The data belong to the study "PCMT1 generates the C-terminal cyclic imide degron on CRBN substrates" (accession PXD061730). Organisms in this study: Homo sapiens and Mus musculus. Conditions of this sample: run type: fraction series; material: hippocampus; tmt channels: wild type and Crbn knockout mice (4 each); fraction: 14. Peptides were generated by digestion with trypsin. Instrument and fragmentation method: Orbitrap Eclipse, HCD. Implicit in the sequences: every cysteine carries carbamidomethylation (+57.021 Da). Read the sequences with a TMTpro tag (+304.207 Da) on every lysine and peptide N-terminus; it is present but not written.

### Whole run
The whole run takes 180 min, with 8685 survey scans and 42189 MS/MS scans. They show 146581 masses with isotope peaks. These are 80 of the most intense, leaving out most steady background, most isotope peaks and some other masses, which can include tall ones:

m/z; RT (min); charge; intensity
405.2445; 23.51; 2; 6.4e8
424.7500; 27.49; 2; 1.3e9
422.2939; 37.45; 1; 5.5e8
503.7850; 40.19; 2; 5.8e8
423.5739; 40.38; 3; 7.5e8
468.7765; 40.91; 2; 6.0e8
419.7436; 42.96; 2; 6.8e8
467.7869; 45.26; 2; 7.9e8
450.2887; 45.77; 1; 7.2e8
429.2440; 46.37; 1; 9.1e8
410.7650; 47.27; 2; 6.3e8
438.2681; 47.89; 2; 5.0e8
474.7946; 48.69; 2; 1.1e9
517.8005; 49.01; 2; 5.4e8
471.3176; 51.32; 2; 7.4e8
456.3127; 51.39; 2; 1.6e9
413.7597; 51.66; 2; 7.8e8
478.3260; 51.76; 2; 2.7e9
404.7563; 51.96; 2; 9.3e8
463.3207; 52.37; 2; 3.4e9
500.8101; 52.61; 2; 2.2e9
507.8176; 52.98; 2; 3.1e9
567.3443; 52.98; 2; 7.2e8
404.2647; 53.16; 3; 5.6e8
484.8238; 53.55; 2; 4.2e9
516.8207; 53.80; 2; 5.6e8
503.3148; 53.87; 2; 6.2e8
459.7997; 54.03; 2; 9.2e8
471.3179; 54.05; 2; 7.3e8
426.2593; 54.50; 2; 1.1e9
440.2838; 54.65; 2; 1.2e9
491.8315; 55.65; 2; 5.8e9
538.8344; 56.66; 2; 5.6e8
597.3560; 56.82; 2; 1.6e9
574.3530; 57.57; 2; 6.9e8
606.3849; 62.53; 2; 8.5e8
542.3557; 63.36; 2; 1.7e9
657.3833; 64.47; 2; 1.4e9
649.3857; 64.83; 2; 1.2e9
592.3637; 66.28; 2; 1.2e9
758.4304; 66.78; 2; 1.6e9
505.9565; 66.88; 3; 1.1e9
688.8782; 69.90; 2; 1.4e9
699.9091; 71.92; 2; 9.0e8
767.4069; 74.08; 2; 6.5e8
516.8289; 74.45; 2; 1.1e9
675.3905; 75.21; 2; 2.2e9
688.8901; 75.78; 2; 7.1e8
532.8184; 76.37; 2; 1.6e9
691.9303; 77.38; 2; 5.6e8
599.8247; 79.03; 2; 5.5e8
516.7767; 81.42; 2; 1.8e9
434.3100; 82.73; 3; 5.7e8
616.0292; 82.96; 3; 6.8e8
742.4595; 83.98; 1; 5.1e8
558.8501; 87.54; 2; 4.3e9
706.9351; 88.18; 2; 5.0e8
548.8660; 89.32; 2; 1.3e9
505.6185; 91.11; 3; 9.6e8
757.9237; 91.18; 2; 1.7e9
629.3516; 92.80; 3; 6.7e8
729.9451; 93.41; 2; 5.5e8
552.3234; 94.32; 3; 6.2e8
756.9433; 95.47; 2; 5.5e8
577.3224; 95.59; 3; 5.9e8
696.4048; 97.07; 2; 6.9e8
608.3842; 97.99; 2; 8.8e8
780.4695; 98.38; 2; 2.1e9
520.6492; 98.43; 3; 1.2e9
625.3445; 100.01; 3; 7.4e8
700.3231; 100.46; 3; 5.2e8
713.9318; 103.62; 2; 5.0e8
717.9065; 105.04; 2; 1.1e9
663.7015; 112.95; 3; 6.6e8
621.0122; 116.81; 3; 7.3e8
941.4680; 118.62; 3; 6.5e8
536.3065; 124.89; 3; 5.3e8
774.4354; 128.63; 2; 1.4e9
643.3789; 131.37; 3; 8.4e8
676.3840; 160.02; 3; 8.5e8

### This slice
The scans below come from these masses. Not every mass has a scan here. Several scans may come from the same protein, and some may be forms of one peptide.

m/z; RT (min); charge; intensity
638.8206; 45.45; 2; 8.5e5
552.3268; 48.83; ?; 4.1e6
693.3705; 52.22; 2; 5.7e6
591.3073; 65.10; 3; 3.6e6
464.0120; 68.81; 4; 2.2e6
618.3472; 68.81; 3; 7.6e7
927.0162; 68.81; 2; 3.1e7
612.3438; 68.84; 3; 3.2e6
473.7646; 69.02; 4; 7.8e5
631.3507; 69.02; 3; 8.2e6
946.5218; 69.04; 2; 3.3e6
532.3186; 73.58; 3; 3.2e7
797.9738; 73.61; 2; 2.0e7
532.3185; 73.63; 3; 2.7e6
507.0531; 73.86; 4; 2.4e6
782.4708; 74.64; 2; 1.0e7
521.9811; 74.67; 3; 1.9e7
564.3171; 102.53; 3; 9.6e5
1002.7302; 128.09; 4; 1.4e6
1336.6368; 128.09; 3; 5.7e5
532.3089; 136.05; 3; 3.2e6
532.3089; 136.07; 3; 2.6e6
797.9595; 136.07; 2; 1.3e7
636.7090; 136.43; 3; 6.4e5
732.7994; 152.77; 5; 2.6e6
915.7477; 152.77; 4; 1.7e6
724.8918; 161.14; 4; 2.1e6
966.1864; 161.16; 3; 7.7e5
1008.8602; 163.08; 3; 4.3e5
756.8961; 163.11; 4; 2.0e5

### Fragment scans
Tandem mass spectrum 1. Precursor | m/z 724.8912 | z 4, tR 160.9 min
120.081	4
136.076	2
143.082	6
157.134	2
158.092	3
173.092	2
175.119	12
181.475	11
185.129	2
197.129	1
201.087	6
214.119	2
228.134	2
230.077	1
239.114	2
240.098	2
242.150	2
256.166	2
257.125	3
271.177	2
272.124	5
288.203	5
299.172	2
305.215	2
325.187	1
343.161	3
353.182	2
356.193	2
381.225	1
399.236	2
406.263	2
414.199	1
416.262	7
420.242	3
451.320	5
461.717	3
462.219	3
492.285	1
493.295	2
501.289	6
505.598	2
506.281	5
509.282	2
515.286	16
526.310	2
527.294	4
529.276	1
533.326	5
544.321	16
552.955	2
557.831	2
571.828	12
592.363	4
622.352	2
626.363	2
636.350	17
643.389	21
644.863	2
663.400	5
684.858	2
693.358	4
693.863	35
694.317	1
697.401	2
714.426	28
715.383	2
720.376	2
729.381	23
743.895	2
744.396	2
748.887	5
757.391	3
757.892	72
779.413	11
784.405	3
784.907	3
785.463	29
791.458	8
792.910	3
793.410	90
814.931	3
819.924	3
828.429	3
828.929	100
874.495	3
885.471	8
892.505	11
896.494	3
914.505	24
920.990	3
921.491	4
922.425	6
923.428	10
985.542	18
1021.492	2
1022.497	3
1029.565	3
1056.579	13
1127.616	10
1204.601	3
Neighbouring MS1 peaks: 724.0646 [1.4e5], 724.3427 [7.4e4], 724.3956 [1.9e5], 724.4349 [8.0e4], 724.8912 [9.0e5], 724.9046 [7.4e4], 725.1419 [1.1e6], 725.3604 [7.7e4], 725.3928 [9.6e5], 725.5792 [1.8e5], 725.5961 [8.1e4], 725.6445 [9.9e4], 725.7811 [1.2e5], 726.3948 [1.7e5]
Match: TSVAQTHLEDAGAAIAAAEAAVQQLR [0.99]
Protein: Protein piccolo (Pclo, Q9QYX7)
Fragment annotation:
y1 175.119
y2 288.203
y3 416.262
y4 544.321
y5 643.389
y6 714.426
y7 785.463
y8 914.505
y9 985.542
y10 1056.579
y11 1127.616
b1 406.263
b2 493.295
b3 592.363
b4 663.400
b5 791.458
b6 892.505
b7 1029.565
b7++ 515.286
b8++ 571.828
b9++ 636.350
b10++ 693.863
b11++ 729.381
b12++ 757.892
b13++ 793.410
b14++ 828.929
b15++ 885.471
b16++ 920.990
y1-NH3 158.092
y2-NH3 271.177
y3-NH3 399.236
y4-H2O 526.310
y4-NH3 527.294
y5-NH3 626.363
y6-NH3 697.401
y8-H2O 896.494
b6-H2O 874.495
b7-H2O++ 506.281
b10-H2O++ 684.858
b12-H2O++ 748.887
b13-H2O++ 784.405
b14-H2O++ 819.924
int AA 143.082
int AI-CO 157.134
int AE-CO 173.092
int AI 185.129
int AE 201.087
int AAA 214.119
int VQ 228.134
int TH 239.114
int QL 242.150
int AAI 256.166
int QQ 257.125
int AAE 272.124
int VAQ 299.172
int AAAE 343.161
int VQQ 356.193
intact tag 305.215
b13-H2O++ 13C 784.907
b16++ 13C 921.491

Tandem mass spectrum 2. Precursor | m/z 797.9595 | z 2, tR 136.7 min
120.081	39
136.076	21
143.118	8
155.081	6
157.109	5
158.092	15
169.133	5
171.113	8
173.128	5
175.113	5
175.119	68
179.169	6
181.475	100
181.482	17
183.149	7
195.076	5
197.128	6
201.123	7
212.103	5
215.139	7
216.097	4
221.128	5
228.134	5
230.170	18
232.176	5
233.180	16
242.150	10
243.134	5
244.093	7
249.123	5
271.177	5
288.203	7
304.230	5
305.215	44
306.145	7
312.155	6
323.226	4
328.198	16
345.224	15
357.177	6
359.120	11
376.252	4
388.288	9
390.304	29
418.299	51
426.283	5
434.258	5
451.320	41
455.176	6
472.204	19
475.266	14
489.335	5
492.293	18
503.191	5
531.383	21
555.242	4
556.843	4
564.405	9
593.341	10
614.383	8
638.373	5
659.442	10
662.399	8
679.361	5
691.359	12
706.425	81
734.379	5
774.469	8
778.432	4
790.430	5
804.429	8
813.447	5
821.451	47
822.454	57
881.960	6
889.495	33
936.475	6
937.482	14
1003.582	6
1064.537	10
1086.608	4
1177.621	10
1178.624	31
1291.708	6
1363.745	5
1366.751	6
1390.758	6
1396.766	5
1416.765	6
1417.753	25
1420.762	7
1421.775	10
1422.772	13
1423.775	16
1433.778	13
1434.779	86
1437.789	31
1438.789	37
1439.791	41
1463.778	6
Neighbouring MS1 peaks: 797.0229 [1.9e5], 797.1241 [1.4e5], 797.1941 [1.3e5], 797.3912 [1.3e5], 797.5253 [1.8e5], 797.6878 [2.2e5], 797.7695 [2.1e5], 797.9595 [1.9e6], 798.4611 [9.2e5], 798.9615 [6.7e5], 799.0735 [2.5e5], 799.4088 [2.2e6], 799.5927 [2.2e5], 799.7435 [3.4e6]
Match: LLQDDITFGLR [0.99]
Protein: Protein piccolo (Pclo, Q9QYX7)
Fragment annotation:
y1 175.119
y2 288.203
y3 345.224
y4 492.293
y5 593.341
y6 706.425
y7 821.451
y8 936.475
y9 1064.537
y10 1177.621
b1 418.299
b2 531.383
b3 659.442
b4 774.469
b5 889.495
y1-H2O 157.109
y1-NH3 158.092
y2-NH3 271.177
y3-NH3 328.198
y4-NH3 475.266
y7-NH3 804.429
b7-NH3 1086.608
a1 390.304
int TFG 306.145
int LQD 357.177
int QDD 359.120
int LQDD 472.204
Imm-F 120.081
intact tag 305.215

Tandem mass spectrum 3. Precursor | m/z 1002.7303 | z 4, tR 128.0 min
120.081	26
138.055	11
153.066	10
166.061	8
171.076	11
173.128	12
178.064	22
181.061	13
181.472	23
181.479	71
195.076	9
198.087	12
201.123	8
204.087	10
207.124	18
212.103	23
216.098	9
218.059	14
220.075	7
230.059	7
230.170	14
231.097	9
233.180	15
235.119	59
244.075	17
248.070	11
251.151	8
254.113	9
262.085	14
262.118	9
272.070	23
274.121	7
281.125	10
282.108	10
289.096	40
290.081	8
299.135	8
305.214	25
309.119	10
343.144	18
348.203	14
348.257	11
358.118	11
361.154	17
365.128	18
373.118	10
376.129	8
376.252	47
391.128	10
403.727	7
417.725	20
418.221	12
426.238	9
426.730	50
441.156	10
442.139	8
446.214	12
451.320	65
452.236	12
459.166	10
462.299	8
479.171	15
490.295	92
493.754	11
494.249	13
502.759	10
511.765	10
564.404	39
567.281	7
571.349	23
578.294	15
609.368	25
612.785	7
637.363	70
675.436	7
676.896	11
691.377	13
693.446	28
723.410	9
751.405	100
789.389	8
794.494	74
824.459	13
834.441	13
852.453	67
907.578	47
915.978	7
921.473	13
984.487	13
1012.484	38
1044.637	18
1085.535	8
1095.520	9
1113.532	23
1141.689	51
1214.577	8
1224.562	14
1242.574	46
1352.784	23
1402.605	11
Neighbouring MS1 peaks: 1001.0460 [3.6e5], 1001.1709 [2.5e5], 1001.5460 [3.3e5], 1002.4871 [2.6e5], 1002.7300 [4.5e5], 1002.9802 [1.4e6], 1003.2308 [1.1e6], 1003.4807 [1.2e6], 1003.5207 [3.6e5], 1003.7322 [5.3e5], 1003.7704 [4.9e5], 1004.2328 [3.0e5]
Match: ANFNTCTECQSTVCSLCGFNPNPHLTEIK [0.99]
Protein: Protein piccolo (Pclo, Q9QYX7)
Fragment annotation:
y1 451.320
y2 564.404
y3 693.446
y4 794.494
y5 907.578
y6 1044.637
y7 1141.689
y7++ 571.349
y9 1352.784
y9++ 676.896
y13++ 915.978
b1 376.252
b2 490.295
b3 637.363
b4 751.405
b5 852.453
b6 1012.484
b7 1113.532
b8 1242.574
b9 1402.605
y3-H2O 675.436
b5-H2O 834.441
b7-H2O 1095.520
b8-H2O 1224.562
a1 348.257
a2 462.299
a3 609.368
a4 723.410
a5 824.459
a6 984.487
a7 1085.535
a8 1214.577
int TV-CO 173.128
int NT-H2O 198.087
int TV 201.123
int PH-CO 207.124
int NP 212.103
int NT 216.098
int CG 218.059
int CS-CO 220.075
int CS-H2O 230.059
int TE 231.097
int PH 235.119
int TC-H2O 244.075
int CS 248.070
int HL 251.151
int TC 262.085
int NF 262.118
int EC-H2O 272.070
int LC 274.121
int CQ 289.096
int EC 290.081
int TVC-H2O 343.144
int PHL 348.203
int NTC-H2O 358.118
int TVC 361.154
int CGF 365.128
int CTE-H2O 373.118
int NTC 376.129
int CTE 391.128
int PNPH 446.214
int CGFN 479.171
int PHLTE 578.294
int PHLTEI 691.377
Imm-F 120.081
intact tag 305.214

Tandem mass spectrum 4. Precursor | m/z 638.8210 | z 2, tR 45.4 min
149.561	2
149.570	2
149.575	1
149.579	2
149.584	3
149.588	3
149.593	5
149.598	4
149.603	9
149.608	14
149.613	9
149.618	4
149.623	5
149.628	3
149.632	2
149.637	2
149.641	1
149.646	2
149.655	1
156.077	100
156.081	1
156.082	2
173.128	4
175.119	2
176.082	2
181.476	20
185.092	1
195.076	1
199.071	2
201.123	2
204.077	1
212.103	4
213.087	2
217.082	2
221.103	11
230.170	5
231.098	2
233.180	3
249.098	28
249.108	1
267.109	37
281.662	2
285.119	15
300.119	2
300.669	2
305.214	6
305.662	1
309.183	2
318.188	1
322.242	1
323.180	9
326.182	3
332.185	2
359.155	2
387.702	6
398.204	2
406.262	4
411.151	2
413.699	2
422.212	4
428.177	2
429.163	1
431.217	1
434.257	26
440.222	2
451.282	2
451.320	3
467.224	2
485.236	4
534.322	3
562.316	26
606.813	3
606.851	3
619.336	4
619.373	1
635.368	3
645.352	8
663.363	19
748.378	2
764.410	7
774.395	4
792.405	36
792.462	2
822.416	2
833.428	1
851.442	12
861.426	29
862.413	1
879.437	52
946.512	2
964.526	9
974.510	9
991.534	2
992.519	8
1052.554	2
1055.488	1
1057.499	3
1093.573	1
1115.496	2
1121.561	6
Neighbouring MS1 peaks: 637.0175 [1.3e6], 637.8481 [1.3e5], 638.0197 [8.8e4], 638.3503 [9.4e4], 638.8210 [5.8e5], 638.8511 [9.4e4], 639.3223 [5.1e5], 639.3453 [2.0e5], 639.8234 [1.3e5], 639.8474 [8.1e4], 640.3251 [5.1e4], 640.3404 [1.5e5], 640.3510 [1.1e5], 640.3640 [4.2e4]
Match: EQTESIEH [0.99]
Protein: Protein piccolo (Pclo, Q9QYX7)
Fragment annotation:
y1 156.077
y2 285.119
y3 398.204
y4 485.236
b1 434.257
b2 562.316
b3 663.363
b4 792.405
b5 879.437
b6 992.519
b7 1121.561
y2-H2O 267.109
y4-H2O 467.224
b3-H2O 645.352
b4-H2O 774.395
b5-H2O 861.426
b5-NH3 862.413
b6-H2O 974.510
a1 406.262
a2 534.322
a3 635.368
a4 764.410
a5 851.442
a6 964.526
a7 1093.573
int SI-CO 173.128
int ES-H2O 199.071
int SI 201.123
int TE-H2O 213.087
int ES 217.082
int TE 231.098
int QTE 359.155
intact tag 305.214

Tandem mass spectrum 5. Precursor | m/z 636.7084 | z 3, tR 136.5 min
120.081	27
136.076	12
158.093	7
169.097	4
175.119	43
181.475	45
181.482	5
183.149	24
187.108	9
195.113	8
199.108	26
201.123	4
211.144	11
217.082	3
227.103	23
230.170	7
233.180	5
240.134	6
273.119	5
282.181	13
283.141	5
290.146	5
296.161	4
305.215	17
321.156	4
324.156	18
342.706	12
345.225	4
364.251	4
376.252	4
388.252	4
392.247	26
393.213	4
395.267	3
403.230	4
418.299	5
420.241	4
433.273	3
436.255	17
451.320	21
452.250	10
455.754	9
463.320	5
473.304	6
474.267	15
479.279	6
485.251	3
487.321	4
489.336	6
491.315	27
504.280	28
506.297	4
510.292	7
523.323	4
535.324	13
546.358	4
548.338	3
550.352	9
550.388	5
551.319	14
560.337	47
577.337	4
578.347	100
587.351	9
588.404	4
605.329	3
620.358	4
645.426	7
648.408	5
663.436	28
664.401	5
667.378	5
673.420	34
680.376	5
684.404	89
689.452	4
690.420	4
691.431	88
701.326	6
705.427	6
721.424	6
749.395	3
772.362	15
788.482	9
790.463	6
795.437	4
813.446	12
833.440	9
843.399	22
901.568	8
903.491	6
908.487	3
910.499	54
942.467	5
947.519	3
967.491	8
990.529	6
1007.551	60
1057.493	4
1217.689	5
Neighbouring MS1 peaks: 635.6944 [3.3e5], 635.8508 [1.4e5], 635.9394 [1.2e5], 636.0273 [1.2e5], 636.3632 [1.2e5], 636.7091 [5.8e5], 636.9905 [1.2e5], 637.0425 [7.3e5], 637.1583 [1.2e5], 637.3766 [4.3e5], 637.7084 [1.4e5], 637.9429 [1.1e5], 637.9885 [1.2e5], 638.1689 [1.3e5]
Match: SVSIPIPPEPLALDR [0.99]
Protein: Protein piccolo (Pclo, Q9QYX7)
Fragment annotation:
y1 175.119
y2 290.146
y3 403.230
y4 474.267
y5 587.351
y6 684.404
y6++ 342.706
y7 813.446
y8 910.499
y8++ 455.754
y9 1007.551
y9++ 504.280
y11 1217.689
y14+++ 506.297
b1 392.247
b2 491.315
b3 578.347
b4 691.431
b5 788.482
b6 901.568
y1-NH3 158.093
y2-NH3 273.119
y6-NH3 667.378
y7-H2O 795.437
y9-NH3 990.529
b2-H2O 473.304
b3-H2O 560.337
b4-H2O 673.420
a1 364.251
a2 463.320
a3 550.352
a4 663.436
int VS-H2O 169.097
int IP-CO 183.149
int VS 187.108
int PP 195.113
int PE-CO 199.108
int SI 201.123
int IP 211.144
int PE 227.103
int PLA 282.181
int PPE 324.156
int PLAL 395.267
int PLALD 510.292
int PPEPLA 605.329
intact tag 305.215

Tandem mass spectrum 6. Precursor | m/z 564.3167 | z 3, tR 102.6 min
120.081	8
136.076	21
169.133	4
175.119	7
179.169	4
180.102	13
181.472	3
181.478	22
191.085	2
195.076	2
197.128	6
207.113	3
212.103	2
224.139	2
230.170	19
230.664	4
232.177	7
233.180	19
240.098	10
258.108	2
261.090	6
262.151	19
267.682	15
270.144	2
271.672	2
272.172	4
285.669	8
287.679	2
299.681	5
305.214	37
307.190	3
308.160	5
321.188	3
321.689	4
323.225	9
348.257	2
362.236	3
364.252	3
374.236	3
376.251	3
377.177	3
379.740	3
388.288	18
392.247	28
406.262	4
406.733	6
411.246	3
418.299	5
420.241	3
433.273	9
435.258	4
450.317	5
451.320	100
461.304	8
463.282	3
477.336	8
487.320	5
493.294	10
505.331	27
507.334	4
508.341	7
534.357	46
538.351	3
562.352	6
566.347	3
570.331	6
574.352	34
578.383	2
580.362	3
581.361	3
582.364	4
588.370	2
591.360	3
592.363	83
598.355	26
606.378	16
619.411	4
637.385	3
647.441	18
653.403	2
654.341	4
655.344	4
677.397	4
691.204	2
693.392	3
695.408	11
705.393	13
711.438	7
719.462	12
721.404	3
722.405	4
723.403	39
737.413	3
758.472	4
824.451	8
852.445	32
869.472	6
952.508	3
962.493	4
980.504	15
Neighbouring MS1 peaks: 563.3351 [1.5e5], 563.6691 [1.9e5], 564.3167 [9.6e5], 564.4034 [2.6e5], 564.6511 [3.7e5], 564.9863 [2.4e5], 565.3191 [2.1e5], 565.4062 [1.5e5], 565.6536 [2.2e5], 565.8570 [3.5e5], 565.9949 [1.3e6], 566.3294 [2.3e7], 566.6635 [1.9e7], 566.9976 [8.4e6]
Match: SISMEQLM(ox)K [0.99]
Protein: Protein piccolo (Pclo, Q9QYX7)
Fragment annotation:
y1 451.320
y2 598.355
y2++ 299.681
y3 711.438
b1 392.247
b2 505.331
b3 592.363
b4 723.403
b5 852.445
b6 980.504
y2-CH4SO 534.357
y2-CH4SO++ 267.682
y3-CH4SO 647.441
b2-H2O 487.320
b3-H2O 574.352
b4-H2O 705.393
b6-H2O 962.493
a1 364.252
a2 477.336
a4 695.408
a5 824.451
a6 952.508
int EQ-H2O 240.098
int EQ 258.108
int ME 261.090
intact tag 305.214

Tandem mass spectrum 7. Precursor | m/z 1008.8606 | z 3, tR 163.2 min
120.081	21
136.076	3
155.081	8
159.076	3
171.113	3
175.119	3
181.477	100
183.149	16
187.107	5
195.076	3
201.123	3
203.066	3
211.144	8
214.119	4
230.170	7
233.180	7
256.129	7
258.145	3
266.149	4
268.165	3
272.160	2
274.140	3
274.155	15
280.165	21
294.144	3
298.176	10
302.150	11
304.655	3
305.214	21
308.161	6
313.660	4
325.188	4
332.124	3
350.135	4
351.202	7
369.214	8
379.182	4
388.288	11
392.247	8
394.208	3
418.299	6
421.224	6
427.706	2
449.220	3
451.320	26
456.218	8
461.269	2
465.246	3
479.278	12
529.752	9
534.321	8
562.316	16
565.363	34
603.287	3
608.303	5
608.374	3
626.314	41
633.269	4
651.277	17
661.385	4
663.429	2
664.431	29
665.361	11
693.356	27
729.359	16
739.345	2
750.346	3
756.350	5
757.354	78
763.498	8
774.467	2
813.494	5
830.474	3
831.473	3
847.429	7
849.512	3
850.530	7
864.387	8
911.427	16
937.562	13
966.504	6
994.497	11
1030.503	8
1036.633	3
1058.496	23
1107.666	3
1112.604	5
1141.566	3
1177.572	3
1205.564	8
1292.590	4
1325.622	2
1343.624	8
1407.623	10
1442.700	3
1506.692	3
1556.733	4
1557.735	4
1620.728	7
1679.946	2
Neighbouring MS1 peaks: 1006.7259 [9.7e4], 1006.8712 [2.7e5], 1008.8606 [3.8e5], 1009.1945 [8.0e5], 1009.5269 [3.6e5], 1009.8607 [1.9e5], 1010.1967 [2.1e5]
Match: SSM(ox)MPGFFSDVNPLSAVSSVVNK [0.99]
Protein: Protein piccolo (Pclo, Q9QYX7)
Fragment annotation:
y1 451.320
y2 565.363
y3 664.431
y4 763.498
y5 850.530
y6 937.562
y7 1036.633
y8 1107.666
b1 392.247
b2 479.278
b3 626.314
b4 757.354
b6 911.427
b7 1058.496
b8 1205.564
b9 1292.590
b10 1407.623
b11 1506.692
b12 1620.728
b2-H2O 461.269
b3-CH4SO 562.316
b3-H2O 608.303
b4-CH4SO 693.356
b4-H2O 739.345
b6-CH4SO 847.429
b7-CH4SO 994.497
b8-CH4SO 1141.566
b10-CH4SO 1343.624
b11-CH4SO 1442.700
b12-CH4SO 1556.733
a4 729.359
a7 1030.503
a8 1177.572
int VSS-H2O 256.129
int SAV 258.145
int LSA 272.160
int VSS 274.140
int PLS-H2O 280.165
int PLS 298.176
int PGF 302.150
int NPL 325.188
int FSD-H2O 332.124
int FSD 350.135
int PLSA 369.214
int PGFF 449.220
int PGFFSD 651.277
Imm-F 120.081
intact tag 305.214
b12-CH4SO 13C 1557.735

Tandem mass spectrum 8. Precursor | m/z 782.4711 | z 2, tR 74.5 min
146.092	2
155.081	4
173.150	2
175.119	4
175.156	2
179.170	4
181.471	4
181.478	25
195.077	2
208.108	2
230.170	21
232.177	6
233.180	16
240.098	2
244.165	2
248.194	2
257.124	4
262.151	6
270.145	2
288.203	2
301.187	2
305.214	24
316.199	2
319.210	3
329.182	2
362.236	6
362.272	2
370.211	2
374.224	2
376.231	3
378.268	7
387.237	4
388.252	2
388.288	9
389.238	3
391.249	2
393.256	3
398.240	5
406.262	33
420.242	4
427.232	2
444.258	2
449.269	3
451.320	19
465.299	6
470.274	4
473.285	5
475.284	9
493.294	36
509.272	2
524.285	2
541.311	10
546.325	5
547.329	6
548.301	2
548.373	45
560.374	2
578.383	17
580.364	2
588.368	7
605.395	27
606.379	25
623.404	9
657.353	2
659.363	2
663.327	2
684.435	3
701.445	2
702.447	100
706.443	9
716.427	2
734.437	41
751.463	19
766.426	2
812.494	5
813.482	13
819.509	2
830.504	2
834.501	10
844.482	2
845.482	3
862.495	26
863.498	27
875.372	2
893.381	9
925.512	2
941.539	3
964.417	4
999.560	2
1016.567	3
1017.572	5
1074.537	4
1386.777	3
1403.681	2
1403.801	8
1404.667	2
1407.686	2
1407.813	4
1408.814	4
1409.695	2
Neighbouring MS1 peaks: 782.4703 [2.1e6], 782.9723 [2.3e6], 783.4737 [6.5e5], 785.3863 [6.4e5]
Match: TSLQQPGPK [0.99]
Protein: Protein piccolo (Pclo, Q9QYX7)
Fragment annotation:
y1 451.320
y2 548.373
y3 605.395
y4 702.447
y5 830.504
b1 406.262
b2 493.294
b3 606.379
b4 734.437
b5 862.495
b7 1016.567
y4-H2O 684.435
y5-NH3 813.482
b2-H2O 475.284
b3-H2O 588.368
b4-H2O 716.427
b5-H2O 844.482
b6-H2O 941.539
a1 378.268
a2 465.299
a3 578.383
a4 706.443
a5 834.501
int PG 155.081
int QQ 257.124
int SLQ 329.182
int LQQ 370.211
intact tag 305.214
b5 13C 863.498

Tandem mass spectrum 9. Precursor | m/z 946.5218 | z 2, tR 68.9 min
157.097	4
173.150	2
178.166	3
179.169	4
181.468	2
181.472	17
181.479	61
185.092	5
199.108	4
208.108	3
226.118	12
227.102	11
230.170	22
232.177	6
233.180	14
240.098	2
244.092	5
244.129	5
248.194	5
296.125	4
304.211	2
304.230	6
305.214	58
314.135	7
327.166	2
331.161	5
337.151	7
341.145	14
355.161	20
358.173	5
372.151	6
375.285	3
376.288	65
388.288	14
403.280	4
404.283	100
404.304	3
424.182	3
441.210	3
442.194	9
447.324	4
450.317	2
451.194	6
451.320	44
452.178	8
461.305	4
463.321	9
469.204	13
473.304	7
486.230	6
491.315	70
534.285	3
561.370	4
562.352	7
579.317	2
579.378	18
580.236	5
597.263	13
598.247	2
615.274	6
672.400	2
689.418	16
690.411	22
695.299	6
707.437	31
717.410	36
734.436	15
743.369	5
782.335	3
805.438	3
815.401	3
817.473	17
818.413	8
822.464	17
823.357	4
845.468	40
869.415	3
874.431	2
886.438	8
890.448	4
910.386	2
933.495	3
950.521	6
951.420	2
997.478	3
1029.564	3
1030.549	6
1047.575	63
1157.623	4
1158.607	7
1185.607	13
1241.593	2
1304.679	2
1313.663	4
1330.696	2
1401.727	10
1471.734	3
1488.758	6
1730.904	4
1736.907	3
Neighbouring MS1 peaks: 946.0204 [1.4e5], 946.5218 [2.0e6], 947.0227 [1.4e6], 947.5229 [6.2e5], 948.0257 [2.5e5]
Match: VSPEQPQDQQK [0.99]
Protein: Protein piccolo (Pclo, Q9QYX7)
Fragment annotation:
y1 451.320
y2 579.378
y3 707.437
y4 822.464
y5 950.521
y6 1047.575
y8 1304.679
y9 1401.727
y10 1488.758
b1 404.283
b2 491.315
b4 717.410
b5 845.468
b8 1185.607
b9 1313.663
y2-H2O 561.370
y2-NH3 562.352
y3-NH3 690.411
y4-NH3 805.438
y5-NH3 933.495
y6-H2O 1029.564
y6-NH3 1030.549
y7-H2O 1157.623
y7-NH3 1158.607
y7-H2O++ 579.317
y10-NH3 1471.734
b2-H2O 473.304
a1 376.288
a2 463.321
a4 689.418
a5 817.473
int SP-CO 157.097
int SP 185.092
int PE-CO 199.108
int QP 226.118
int PE 227.102
int QD 244.092
int SPE-H2O 296.125
int SPE 314.135
int PEQ-H2O 337.151
int PQD 341.145
int PEQ 355.161
int QDQ 372.151
int SPEQ 442.194
int QPQD 469.204
int PQDQQ 597.263
int PEQPQD 695.299
intact tag 305.214

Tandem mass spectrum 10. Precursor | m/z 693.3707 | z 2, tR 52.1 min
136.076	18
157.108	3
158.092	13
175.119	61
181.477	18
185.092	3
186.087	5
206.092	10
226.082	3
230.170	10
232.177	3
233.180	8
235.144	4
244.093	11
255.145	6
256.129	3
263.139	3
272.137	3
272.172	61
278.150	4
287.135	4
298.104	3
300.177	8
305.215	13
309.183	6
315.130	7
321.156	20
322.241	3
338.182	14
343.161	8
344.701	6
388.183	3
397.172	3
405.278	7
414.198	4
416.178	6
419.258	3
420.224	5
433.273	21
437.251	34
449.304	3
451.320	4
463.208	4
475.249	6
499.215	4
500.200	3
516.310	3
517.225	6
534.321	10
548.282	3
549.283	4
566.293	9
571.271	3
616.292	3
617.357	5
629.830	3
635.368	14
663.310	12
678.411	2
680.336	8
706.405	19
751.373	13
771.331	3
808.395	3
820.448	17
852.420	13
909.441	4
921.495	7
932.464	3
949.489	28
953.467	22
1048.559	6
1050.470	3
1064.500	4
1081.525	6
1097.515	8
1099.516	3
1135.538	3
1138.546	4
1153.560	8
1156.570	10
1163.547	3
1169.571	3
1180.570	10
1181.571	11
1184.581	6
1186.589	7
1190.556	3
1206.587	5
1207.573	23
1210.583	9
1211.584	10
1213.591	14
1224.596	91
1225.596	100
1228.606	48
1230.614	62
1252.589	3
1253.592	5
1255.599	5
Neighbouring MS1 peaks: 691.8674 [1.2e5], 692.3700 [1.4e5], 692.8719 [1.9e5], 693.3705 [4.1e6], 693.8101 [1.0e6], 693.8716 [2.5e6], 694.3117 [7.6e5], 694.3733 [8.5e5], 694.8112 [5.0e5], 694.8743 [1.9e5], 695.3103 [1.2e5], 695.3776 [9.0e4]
Match: QTTANEVYR [0.99]
Protein: Protein piccolo (Pclo, Q9QYX7)
Fragment annotation:
y1 175.119
y2 338.182
y3 437.251
y4 566.293
y5 680.336
y6 751.373
y7 852.420
y8 953.467
b1 433.273
b2 534.321
b3 635.368
b4 706.405
b5 820.448
b6 949.489
b7 1048.559
y1-H2O 157.108
y1-NH3 158.092
y2-NH3 321.156
y3-NH3 420.224
y4-H2O 548.282
y5-NH3 663.310
b2-H2O 516.310
b3-H2O 617.357
b6-NH3 932.464
a1 405.278
a4 678.411
a6 921.495
int TAN 287.135
int ANE 315.130
int NEV 343.161
int TTAN 388.183
int ANEV 414.198
int TANE 416.178
Imm-Y 136.076
intact tag 305.215

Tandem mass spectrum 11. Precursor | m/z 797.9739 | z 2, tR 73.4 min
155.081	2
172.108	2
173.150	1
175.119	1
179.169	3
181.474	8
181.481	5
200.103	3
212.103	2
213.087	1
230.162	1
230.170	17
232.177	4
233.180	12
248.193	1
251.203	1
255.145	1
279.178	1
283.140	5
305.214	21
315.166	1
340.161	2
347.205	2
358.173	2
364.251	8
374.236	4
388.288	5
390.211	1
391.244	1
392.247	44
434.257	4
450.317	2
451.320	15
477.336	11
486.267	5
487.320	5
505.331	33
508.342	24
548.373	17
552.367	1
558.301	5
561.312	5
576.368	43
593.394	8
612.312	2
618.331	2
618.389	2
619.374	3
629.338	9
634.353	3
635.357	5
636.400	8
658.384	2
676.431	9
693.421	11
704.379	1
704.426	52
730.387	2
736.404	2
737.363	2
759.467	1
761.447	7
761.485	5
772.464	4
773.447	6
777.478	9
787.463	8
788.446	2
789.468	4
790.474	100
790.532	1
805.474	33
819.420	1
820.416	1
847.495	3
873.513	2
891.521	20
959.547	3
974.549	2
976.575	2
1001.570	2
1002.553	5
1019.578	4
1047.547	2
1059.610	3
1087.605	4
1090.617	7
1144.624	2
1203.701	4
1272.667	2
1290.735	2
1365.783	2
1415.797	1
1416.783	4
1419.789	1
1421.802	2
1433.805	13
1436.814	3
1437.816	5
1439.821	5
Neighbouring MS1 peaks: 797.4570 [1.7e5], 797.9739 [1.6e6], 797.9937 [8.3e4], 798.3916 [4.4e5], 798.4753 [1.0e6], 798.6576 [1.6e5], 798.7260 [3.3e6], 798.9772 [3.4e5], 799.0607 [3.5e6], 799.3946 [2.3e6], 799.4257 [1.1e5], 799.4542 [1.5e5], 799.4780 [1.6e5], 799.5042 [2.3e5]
Match: SLAQTPGQGK [0.99]
Protein: Protein piccolo (Pclo, Q9QYX7)
Fragment annotation:
y1 451.320
y2 508.342
y3 636.400
y4 693.421
y5 790.474
y6 891.521
y7 1019.578
y8 1090.617
y9 1203.701
b1 392.247
b2 505.331
b3 576.368
b4 704.426
b5 805.474
b7 959.547
b8 1087.605
b9 1144.624
y3-H2O 618.389
y3-NH3 619.374
y5-NH3 773.447
y6-H2O 873.513
y7-H2O 1001.570
y7-NH3 1002.553
b2-H2O 487.320
b5-H2O 787.463
b5-NH3 788.446
a1 364.251
a2 477.336
a3 548.373
a4 676.431
a5 777.478
a8 1059.610
prec-NH3++ 789.468
int PG 155.081
int AQ-CO 172.108
int AQ 200.103
int PGQ 283.140
int PGQG 340.161
intact tag 305.214

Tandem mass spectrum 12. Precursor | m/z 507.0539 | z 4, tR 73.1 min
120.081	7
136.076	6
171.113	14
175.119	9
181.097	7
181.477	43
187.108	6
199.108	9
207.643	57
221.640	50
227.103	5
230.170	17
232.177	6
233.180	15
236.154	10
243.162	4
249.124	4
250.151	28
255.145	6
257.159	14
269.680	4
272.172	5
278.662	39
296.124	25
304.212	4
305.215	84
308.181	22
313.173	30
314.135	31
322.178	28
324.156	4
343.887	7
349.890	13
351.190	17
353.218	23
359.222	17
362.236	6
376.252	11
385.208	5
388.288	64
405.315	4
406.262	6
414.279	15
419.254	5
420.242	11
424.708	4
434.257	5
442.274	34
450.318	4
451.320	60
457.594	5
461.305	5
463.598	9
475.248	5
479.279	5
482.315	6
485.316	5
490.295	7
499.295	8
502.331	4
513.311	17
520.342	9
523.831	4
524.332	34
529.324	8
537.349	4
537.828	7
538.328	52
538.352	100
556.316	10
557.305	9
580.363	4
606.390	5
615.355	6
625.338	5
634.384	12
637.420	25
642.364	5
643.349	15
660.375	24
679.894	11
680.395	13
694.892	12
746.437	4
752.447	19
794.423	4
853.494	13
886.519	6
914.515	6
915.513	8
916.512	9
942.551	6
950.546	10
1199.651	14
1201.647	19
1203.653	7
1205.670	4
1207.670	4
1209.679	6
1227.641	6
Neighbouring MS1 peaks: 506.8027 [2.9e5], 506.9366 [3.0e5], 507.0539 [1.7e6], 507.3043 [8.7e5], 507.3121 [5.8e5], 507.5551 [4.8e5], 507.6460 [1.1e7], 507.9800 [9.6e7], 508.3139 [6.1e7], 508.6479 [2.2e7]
Match: HGGSKPTDVSK [0.99]
Protein: Protein piccolo (Pclo, Q9QYX7)
Fragment annotation:
y1 451.320
y2 538.352
y2++ 269.680
y3 637.420
y4 752.447
y5 853.494
y6 950.546
b1 442.274
b1++ 221.640
b2 499.295
b2++ 250.151
b3 556.316
b3++ 278.662
b4 643.349
b4++ 322.178
b5++ 538.328
b5+++ 359.222
b8++ 694.892
b8+++ 463.598
y2-H2O 520.342
b4-H2O 625.338
b4-H2O++ 313.173
b5-H2O++ 529.324
a1 414.279
a4 615.355
int PT-CO 171.113
int PT-H2O 181.097
int VS 187.108
int PT 199.108
int PTD-H2O 296.124
int PTD 314.135
int GGSK 634.384
int KPTD 746.437
intact tag 305.215

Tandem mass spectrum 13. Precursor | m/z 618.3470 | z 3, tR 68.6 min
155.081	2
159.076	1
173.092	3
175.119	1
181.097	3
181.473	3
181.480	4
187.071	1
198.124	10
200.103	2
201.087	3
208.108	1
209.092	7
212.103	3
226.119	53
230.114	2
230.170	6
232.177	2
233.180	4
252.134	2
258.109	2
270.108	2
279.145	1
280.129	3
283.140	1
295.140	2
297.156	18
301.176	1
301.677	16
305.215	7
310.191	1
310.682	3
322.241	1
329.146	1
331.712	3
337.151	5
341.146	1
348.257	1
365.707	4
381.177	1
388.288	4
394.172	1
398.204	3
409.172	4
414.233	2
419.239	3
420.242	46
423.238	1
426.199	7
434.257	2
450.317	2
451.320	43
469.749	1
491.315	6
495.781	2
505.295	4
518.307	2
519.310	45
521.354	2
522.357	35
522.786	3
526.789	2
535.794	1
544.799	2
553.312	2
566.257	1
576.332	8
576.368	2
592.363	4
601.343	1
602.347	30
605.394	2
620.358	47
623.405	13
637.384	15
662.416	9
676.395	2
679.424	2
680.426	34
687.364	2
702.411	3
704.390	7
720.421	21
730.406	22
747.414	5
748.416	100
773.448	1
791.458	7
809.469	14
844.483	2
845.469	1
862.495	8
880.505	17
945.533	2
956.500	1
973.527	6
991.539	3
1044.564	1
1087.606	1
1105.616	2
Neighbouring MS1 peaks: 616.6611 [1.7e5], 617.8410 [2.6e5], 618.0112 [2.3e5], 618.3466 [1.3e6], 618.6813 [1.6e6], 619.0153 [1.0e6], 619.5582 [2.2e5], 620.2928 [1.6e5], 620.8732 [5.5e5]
Match: DVTQPQAEGTAK [0.99]
Protein: Protein piccolo (Pclo, Q9QYX7)
Fragment annotation:
y1 451.320
y2 522.357
y3 623.405
y4 680.426
y5 809.469
y6 880.505
y8 1105.616
y8++ 553.312
b1 420.242
b2 519.310
b3 620.358
b4 748.416
b5 845.469
b6 973.527
b7 1044.564
y3-H2O 605.394
y4-H2O 662.416
y4-H2O++ 331.712
y5-H2O 791.458
y6-H2O 862.495
y7-NH3 991.539
y7-H2O++ 495.781
y8-H2O 1087.606
y8-NH3++ 544.799
b3-H2O 602.347
b4-H2O 730.406
b6-NH3 956.500
a2 491.315
a3 592.363
a4 720.421
a6 945.533
int TA-H2O 155.081
int GT 159.076
int TA 173.092
int EG 187.071
int QP-CO 198.124
int QA 200.103
int AE 201.087
int TQ-H2O 212.103
int QP 226.119
int TQ 230.114
int AEG 258.109
int PQA 297.156
int QAE 329.146
int PQAE 426.199
intact tag 305.215

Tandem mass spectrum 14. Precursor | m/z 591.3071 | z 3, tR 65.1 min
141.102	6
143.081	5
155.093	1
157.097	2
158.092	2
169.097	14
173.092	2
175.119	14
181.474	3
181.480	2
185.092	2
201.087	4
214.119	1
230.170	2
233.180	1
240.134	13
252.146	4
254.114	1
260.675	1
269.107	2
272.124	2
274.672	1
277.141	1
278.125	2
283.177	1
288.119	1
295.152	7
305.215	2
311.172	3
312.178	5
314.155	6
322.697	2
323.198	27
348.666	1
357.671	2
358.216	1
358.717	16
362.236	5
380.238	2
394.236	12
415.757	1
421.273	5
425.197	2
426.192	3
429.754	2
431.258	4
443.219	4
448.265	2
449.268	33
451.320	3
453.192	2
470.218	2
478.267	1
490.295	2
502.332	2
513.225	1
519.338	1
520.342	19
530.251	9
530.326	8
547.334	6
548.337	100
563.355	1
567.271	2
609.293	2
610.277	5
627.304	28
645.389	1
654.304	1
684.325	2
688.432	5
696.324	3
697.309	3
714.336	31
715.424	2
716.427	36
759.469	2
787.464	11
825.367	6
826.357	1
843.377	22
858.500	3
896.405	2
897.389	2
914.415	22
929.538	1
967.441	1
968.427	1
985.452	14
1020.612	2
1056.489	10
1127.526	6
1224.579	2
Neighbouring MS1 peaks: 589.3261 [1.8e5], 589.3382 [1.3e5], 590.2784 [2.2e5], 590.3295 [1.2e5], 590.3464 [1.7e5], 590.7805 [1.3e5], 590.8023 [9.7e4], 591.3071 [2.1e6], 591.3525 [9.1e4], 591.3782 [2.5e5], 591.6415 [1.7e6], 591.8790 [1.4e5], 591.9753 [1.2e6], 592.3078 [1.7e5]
Match: GSVPAAAAESPSMHR [0.99]
Protein: Protein piccolo (Pclo, Q9QYX7)
Fragment annotation:
y1 175.119
y2 312.178
y3 443.219
y4 530.251
y5 627.304
y5++ 314.155
y6 714.336
y6++ 357.671
y7 843.377
y8 914.415
y9 985.452
y10 1056.489
y11 1127.526
y12 1224.579
b1 362.236
b2 449.268
b3 548.337
b4 645.389
b5 716.427
b6 787.464
b7 858.500
b8 929.538
y1-NH3 158.092
y2-NH3 295.152
y3-NH3 426.192
y4-NH3 513.225
y5-H2O 609.293
y5-NH3 610.277
y6-H2O 696.324
y6-NH3 697.309
y6-H2O++ 348.666
y7-H2O 825.367
y7-NH3 826.357
y8-H2O 896.405
y8-NH3 897.389
y9-H2O 967.441
y9-NH3 968.427
b2-H2O 431.258
b3-H2O 530.326
a2 421.273
a3 520.342
a5 688.432
a6 759.469
int PA-CO 141.102
int AA 143.081
int SP-CO 157.097
int PA 169.097
int AE-CO 173.092
int SP 185.092
int AE 201.087
int AAA 214.119
int PAA 240.134
int AAE-H2O 254.114
int MH 269.107
int AAE 272.124
int AES 288.119
int PAAA 311.172
int PSMH 453.192
intact tag 305.215

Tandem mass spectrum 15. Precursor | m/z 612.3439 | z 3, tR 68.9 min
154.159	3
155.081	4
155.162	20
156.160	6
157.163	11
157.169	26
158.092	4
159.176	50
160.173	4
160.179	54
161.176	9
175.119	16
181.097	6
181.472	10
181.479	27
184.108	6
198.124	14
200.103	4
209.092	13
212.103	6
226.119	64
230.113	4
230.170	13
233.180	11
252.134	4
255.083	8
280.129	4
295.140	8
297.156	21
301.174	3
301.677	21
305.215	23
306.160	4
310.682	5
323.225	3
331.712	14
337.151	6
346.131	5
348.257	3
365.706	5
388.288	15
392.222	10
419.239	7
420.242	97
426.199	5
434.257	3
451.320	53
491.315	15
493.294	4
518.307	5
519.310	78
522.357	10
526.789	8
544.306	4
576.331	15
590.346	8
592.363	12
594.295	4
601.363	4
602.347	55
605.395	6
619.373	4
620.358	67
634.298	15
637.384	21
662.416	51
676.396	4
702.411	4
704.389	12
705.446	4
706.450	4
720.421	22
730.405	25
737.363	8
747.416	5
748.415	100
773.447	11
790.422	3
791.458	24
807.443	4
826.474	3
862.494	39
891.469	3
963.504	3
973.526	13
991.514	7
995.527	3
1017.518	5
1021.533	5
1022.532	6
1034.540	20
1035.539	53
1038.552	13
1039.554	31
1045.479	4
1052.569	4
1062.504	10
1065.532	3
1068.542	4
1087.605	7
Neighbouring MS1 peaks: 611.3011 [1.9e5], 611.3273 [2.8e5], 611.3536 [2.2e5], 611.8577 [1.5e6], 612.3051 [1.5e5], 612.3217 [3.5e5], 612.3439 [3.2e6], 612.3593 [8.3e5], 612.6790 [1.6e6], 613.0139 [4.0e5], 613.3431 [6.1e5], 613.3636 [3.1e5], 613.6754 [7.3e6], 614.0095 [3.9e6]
Relative to scan 13, the neutral mass is about 18.01 Da lighter. Shared peaks include that scan's b1, b2, b3, b4, b6, y1 and y2. Shifted by that mass: scan 13's y3 to 605.395, y4 to 662.416, y5 to 791.458, y6 to 862.494, y8 to 1087.605.
Match: DVTQPQAEGT(-h2o)AK [0.90]
Protein: Protein piccolo (Pclo, Q9QYX7)
Fragment annotation:
y1 451.320
y2 522.357
y3 605.395
y4 662.416
y4++ 331.712
y5 791.458
y6 862.494
y8 1087.605
y8++ 544.306
b1 420.242
b2 519.310
b3 620.358
b4 748.415
b6 973.526
y5-H2O 773.447
b3-H2O 602.347
b4-H2O 730.405
a2 491.315
a3 592.363
a4 720.421
int T(-h2o)A 155.081
int QP-CO 198.124
int QA 200.103
int GT(-h2o)A 212.103
int QP 226.119
int TQ 230.113
int PQA 297.156
int PQAE 426.199
intact tag 305.215

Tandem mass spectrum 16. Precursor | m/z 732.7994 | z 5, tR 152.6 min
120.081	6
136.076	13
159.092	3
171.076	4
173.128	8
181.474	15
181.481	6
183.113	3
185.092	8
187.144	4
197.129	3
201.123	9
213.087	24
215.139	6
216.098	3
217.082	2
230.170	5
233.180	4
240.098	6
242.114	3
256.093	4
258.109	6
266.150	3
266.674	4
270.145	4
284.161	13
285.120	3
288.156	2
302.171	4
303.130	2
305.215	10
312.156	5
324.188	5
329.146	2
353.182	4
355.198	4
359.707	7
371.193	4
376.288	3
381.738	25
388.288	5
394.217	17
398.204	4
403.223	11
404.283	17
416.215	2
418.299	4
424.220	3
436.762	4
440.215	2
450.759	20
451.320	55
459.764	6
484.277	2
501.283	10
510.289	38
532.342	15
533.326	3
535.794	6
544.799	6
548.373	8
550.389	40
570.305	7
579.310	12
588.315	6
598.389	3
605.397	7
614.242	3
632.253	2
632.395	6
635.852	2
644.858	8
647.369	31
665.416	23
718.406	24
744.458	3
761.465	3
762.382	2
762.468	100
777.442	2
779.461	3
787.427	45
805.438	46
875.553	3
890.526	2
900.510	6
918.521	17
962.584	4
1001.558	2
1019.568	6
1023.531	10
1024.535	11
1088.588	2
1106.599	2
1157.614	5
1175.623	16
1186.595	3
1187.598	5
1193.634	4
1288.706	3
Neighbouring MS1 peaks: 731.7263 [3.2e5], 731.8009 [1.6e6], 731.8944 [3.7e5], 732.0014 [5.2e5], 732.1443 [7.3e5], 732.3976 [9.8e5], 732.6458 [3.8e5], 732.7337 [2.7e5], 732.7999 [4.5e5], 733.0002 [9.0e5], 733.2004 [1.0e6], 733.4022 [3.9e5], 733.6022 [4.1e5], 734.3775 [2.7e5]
Match: VQDASLTSSILSGASLTDSTSSATLSIPDVK [0.99]
Protein: Protein piccolo (Pclo, Q9QYX7)
Fragment annotation:
y1 451.320
y2 550.389
y3 665.416
y4 762.468
y4++ 381.738
y5 875.553
y6 962.584
b1 404.283
b2 532.342
b3 647.369
b4 718.406
b5 805.438
b6 918.521
b7 1019.568
b8 1106.599
b9 1193.634
y4-H2O 744.458
b5-H2O 787.427
b6-H2O 900.510
b7-H2O 1001.558
b8-H2O 1088.588
b9-H2O 1175.623
b10-H2O 1288.706
a1 376.288
a5 777.442
a6 890.526
int SL-CO 173.128
int SL-H2O 183.113
int PD-CO 185.092
int LT-CO 187.144
int LT-H2O 197.129
int SL 201.123
int PD 213.087
int LT 215.139
int SGA 216.098
int TD 217.082
int SSI-H2O 270.145
int SLT-H2O 284.161
int SSI 288.156
int SLT 302.171
int SGAS 303.130
int PDV 312.156
intact tag 305.215

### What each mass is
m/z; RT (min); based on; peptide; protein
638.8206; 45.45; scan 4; EQTESIEH; Pclo
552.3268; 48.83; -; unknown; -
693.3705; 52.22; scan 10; QTTANEVYR; Pclo
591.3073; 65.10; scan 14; GSVPAAAAESPSMHR; Pclo
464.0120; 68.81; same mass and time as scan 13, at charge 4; DVTQPQAEGTAK; Pclo
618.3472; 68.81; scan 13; DVTQPQAEGTAK; Pclo
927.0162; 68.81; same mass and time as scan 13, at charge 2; DVTQPQAEGTAK; Pclo
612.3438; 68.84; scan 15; DVTQPQAEGT(-h2o)AK; Pclo
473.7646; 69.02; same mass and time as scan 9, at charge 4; VSPEQPQDQQK; Pclo
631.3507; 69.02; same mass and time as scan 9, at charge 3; VSPEQPQDQQK; Pclo
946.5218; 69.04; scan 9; VSPEQPQDQQK; Pclo
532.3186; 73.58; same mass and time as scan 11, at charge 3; SLAQTPGQGK; Pclo
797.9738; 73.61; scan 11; SLAQTPGQGK; Pclo
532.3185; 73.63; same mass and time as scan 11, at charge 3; SLAQTPGQGK; Pclo
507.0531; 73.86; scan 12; HGGSKPTDVSK; Pclo
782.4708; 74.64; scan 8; TSLQQPGPK; Pclo
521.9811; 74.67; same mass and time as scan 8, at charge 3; TSLQQPGPK; Pclo
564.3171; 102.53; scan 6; SISMEQLM(ox)K; Pclo
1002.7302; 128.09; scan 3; ANFNTCTECQSTVCSLCGFNPNPHLTEIK; Pclo
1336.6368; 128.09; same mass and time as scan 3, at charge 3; ANFNTCTECQSTVCSLCGFNPNPHLTEIK; Pclo
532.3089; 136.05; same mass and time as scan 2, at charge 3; LLQDDITFGLR; Pclo
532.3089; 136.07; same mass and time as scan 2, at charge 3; LLQDDITFGLR; Pclo
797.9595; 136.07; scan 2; LLQDDITFGLR; Pclo
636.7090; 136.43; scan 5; SVSIPIPPEPLALDR; Pclo
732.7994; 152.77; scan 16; VQDASLTSSILSGASLTDSTSSATLSIPDVK; Pclo
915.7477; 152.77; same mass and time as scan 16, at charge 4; VQDASLTSSILSGASLTDSTSSATLSIPDVK; Pclo
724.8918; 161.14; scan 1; TSVAQTHLEDAGAAIAAAEAAVQQLR; Pclo
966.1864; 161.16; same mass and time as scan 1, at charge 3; TSVAQTHLEDAGAAIAAAEAAVQQLR; Pclo
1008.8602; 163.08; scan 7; SSM(ox)MPGFFSDVNPLSAVSSVVNK; Pclo
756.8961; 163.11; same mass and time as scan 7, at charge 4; SSM(ox)MPGFFSDVNPLSAVSSVVNK; Pclo

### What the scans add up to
- Scans 1, 2, 3, 4, 5, 6, 7, 8, 9, 10, 11, 12, 13, 14, 15 and 16: 15 peptides of Protein piccolo (Pclo, Q9QYX7). These scans cover residues 66-80, 147-169, 319-337, 548-576, 1253-1264, 1377-1387, 2036-2066, 2626-2640, 2685-2693, 4164-4174, 4606-4616, 4704-4712, 4755-4762 and 4830-4855 of its 5068 residues.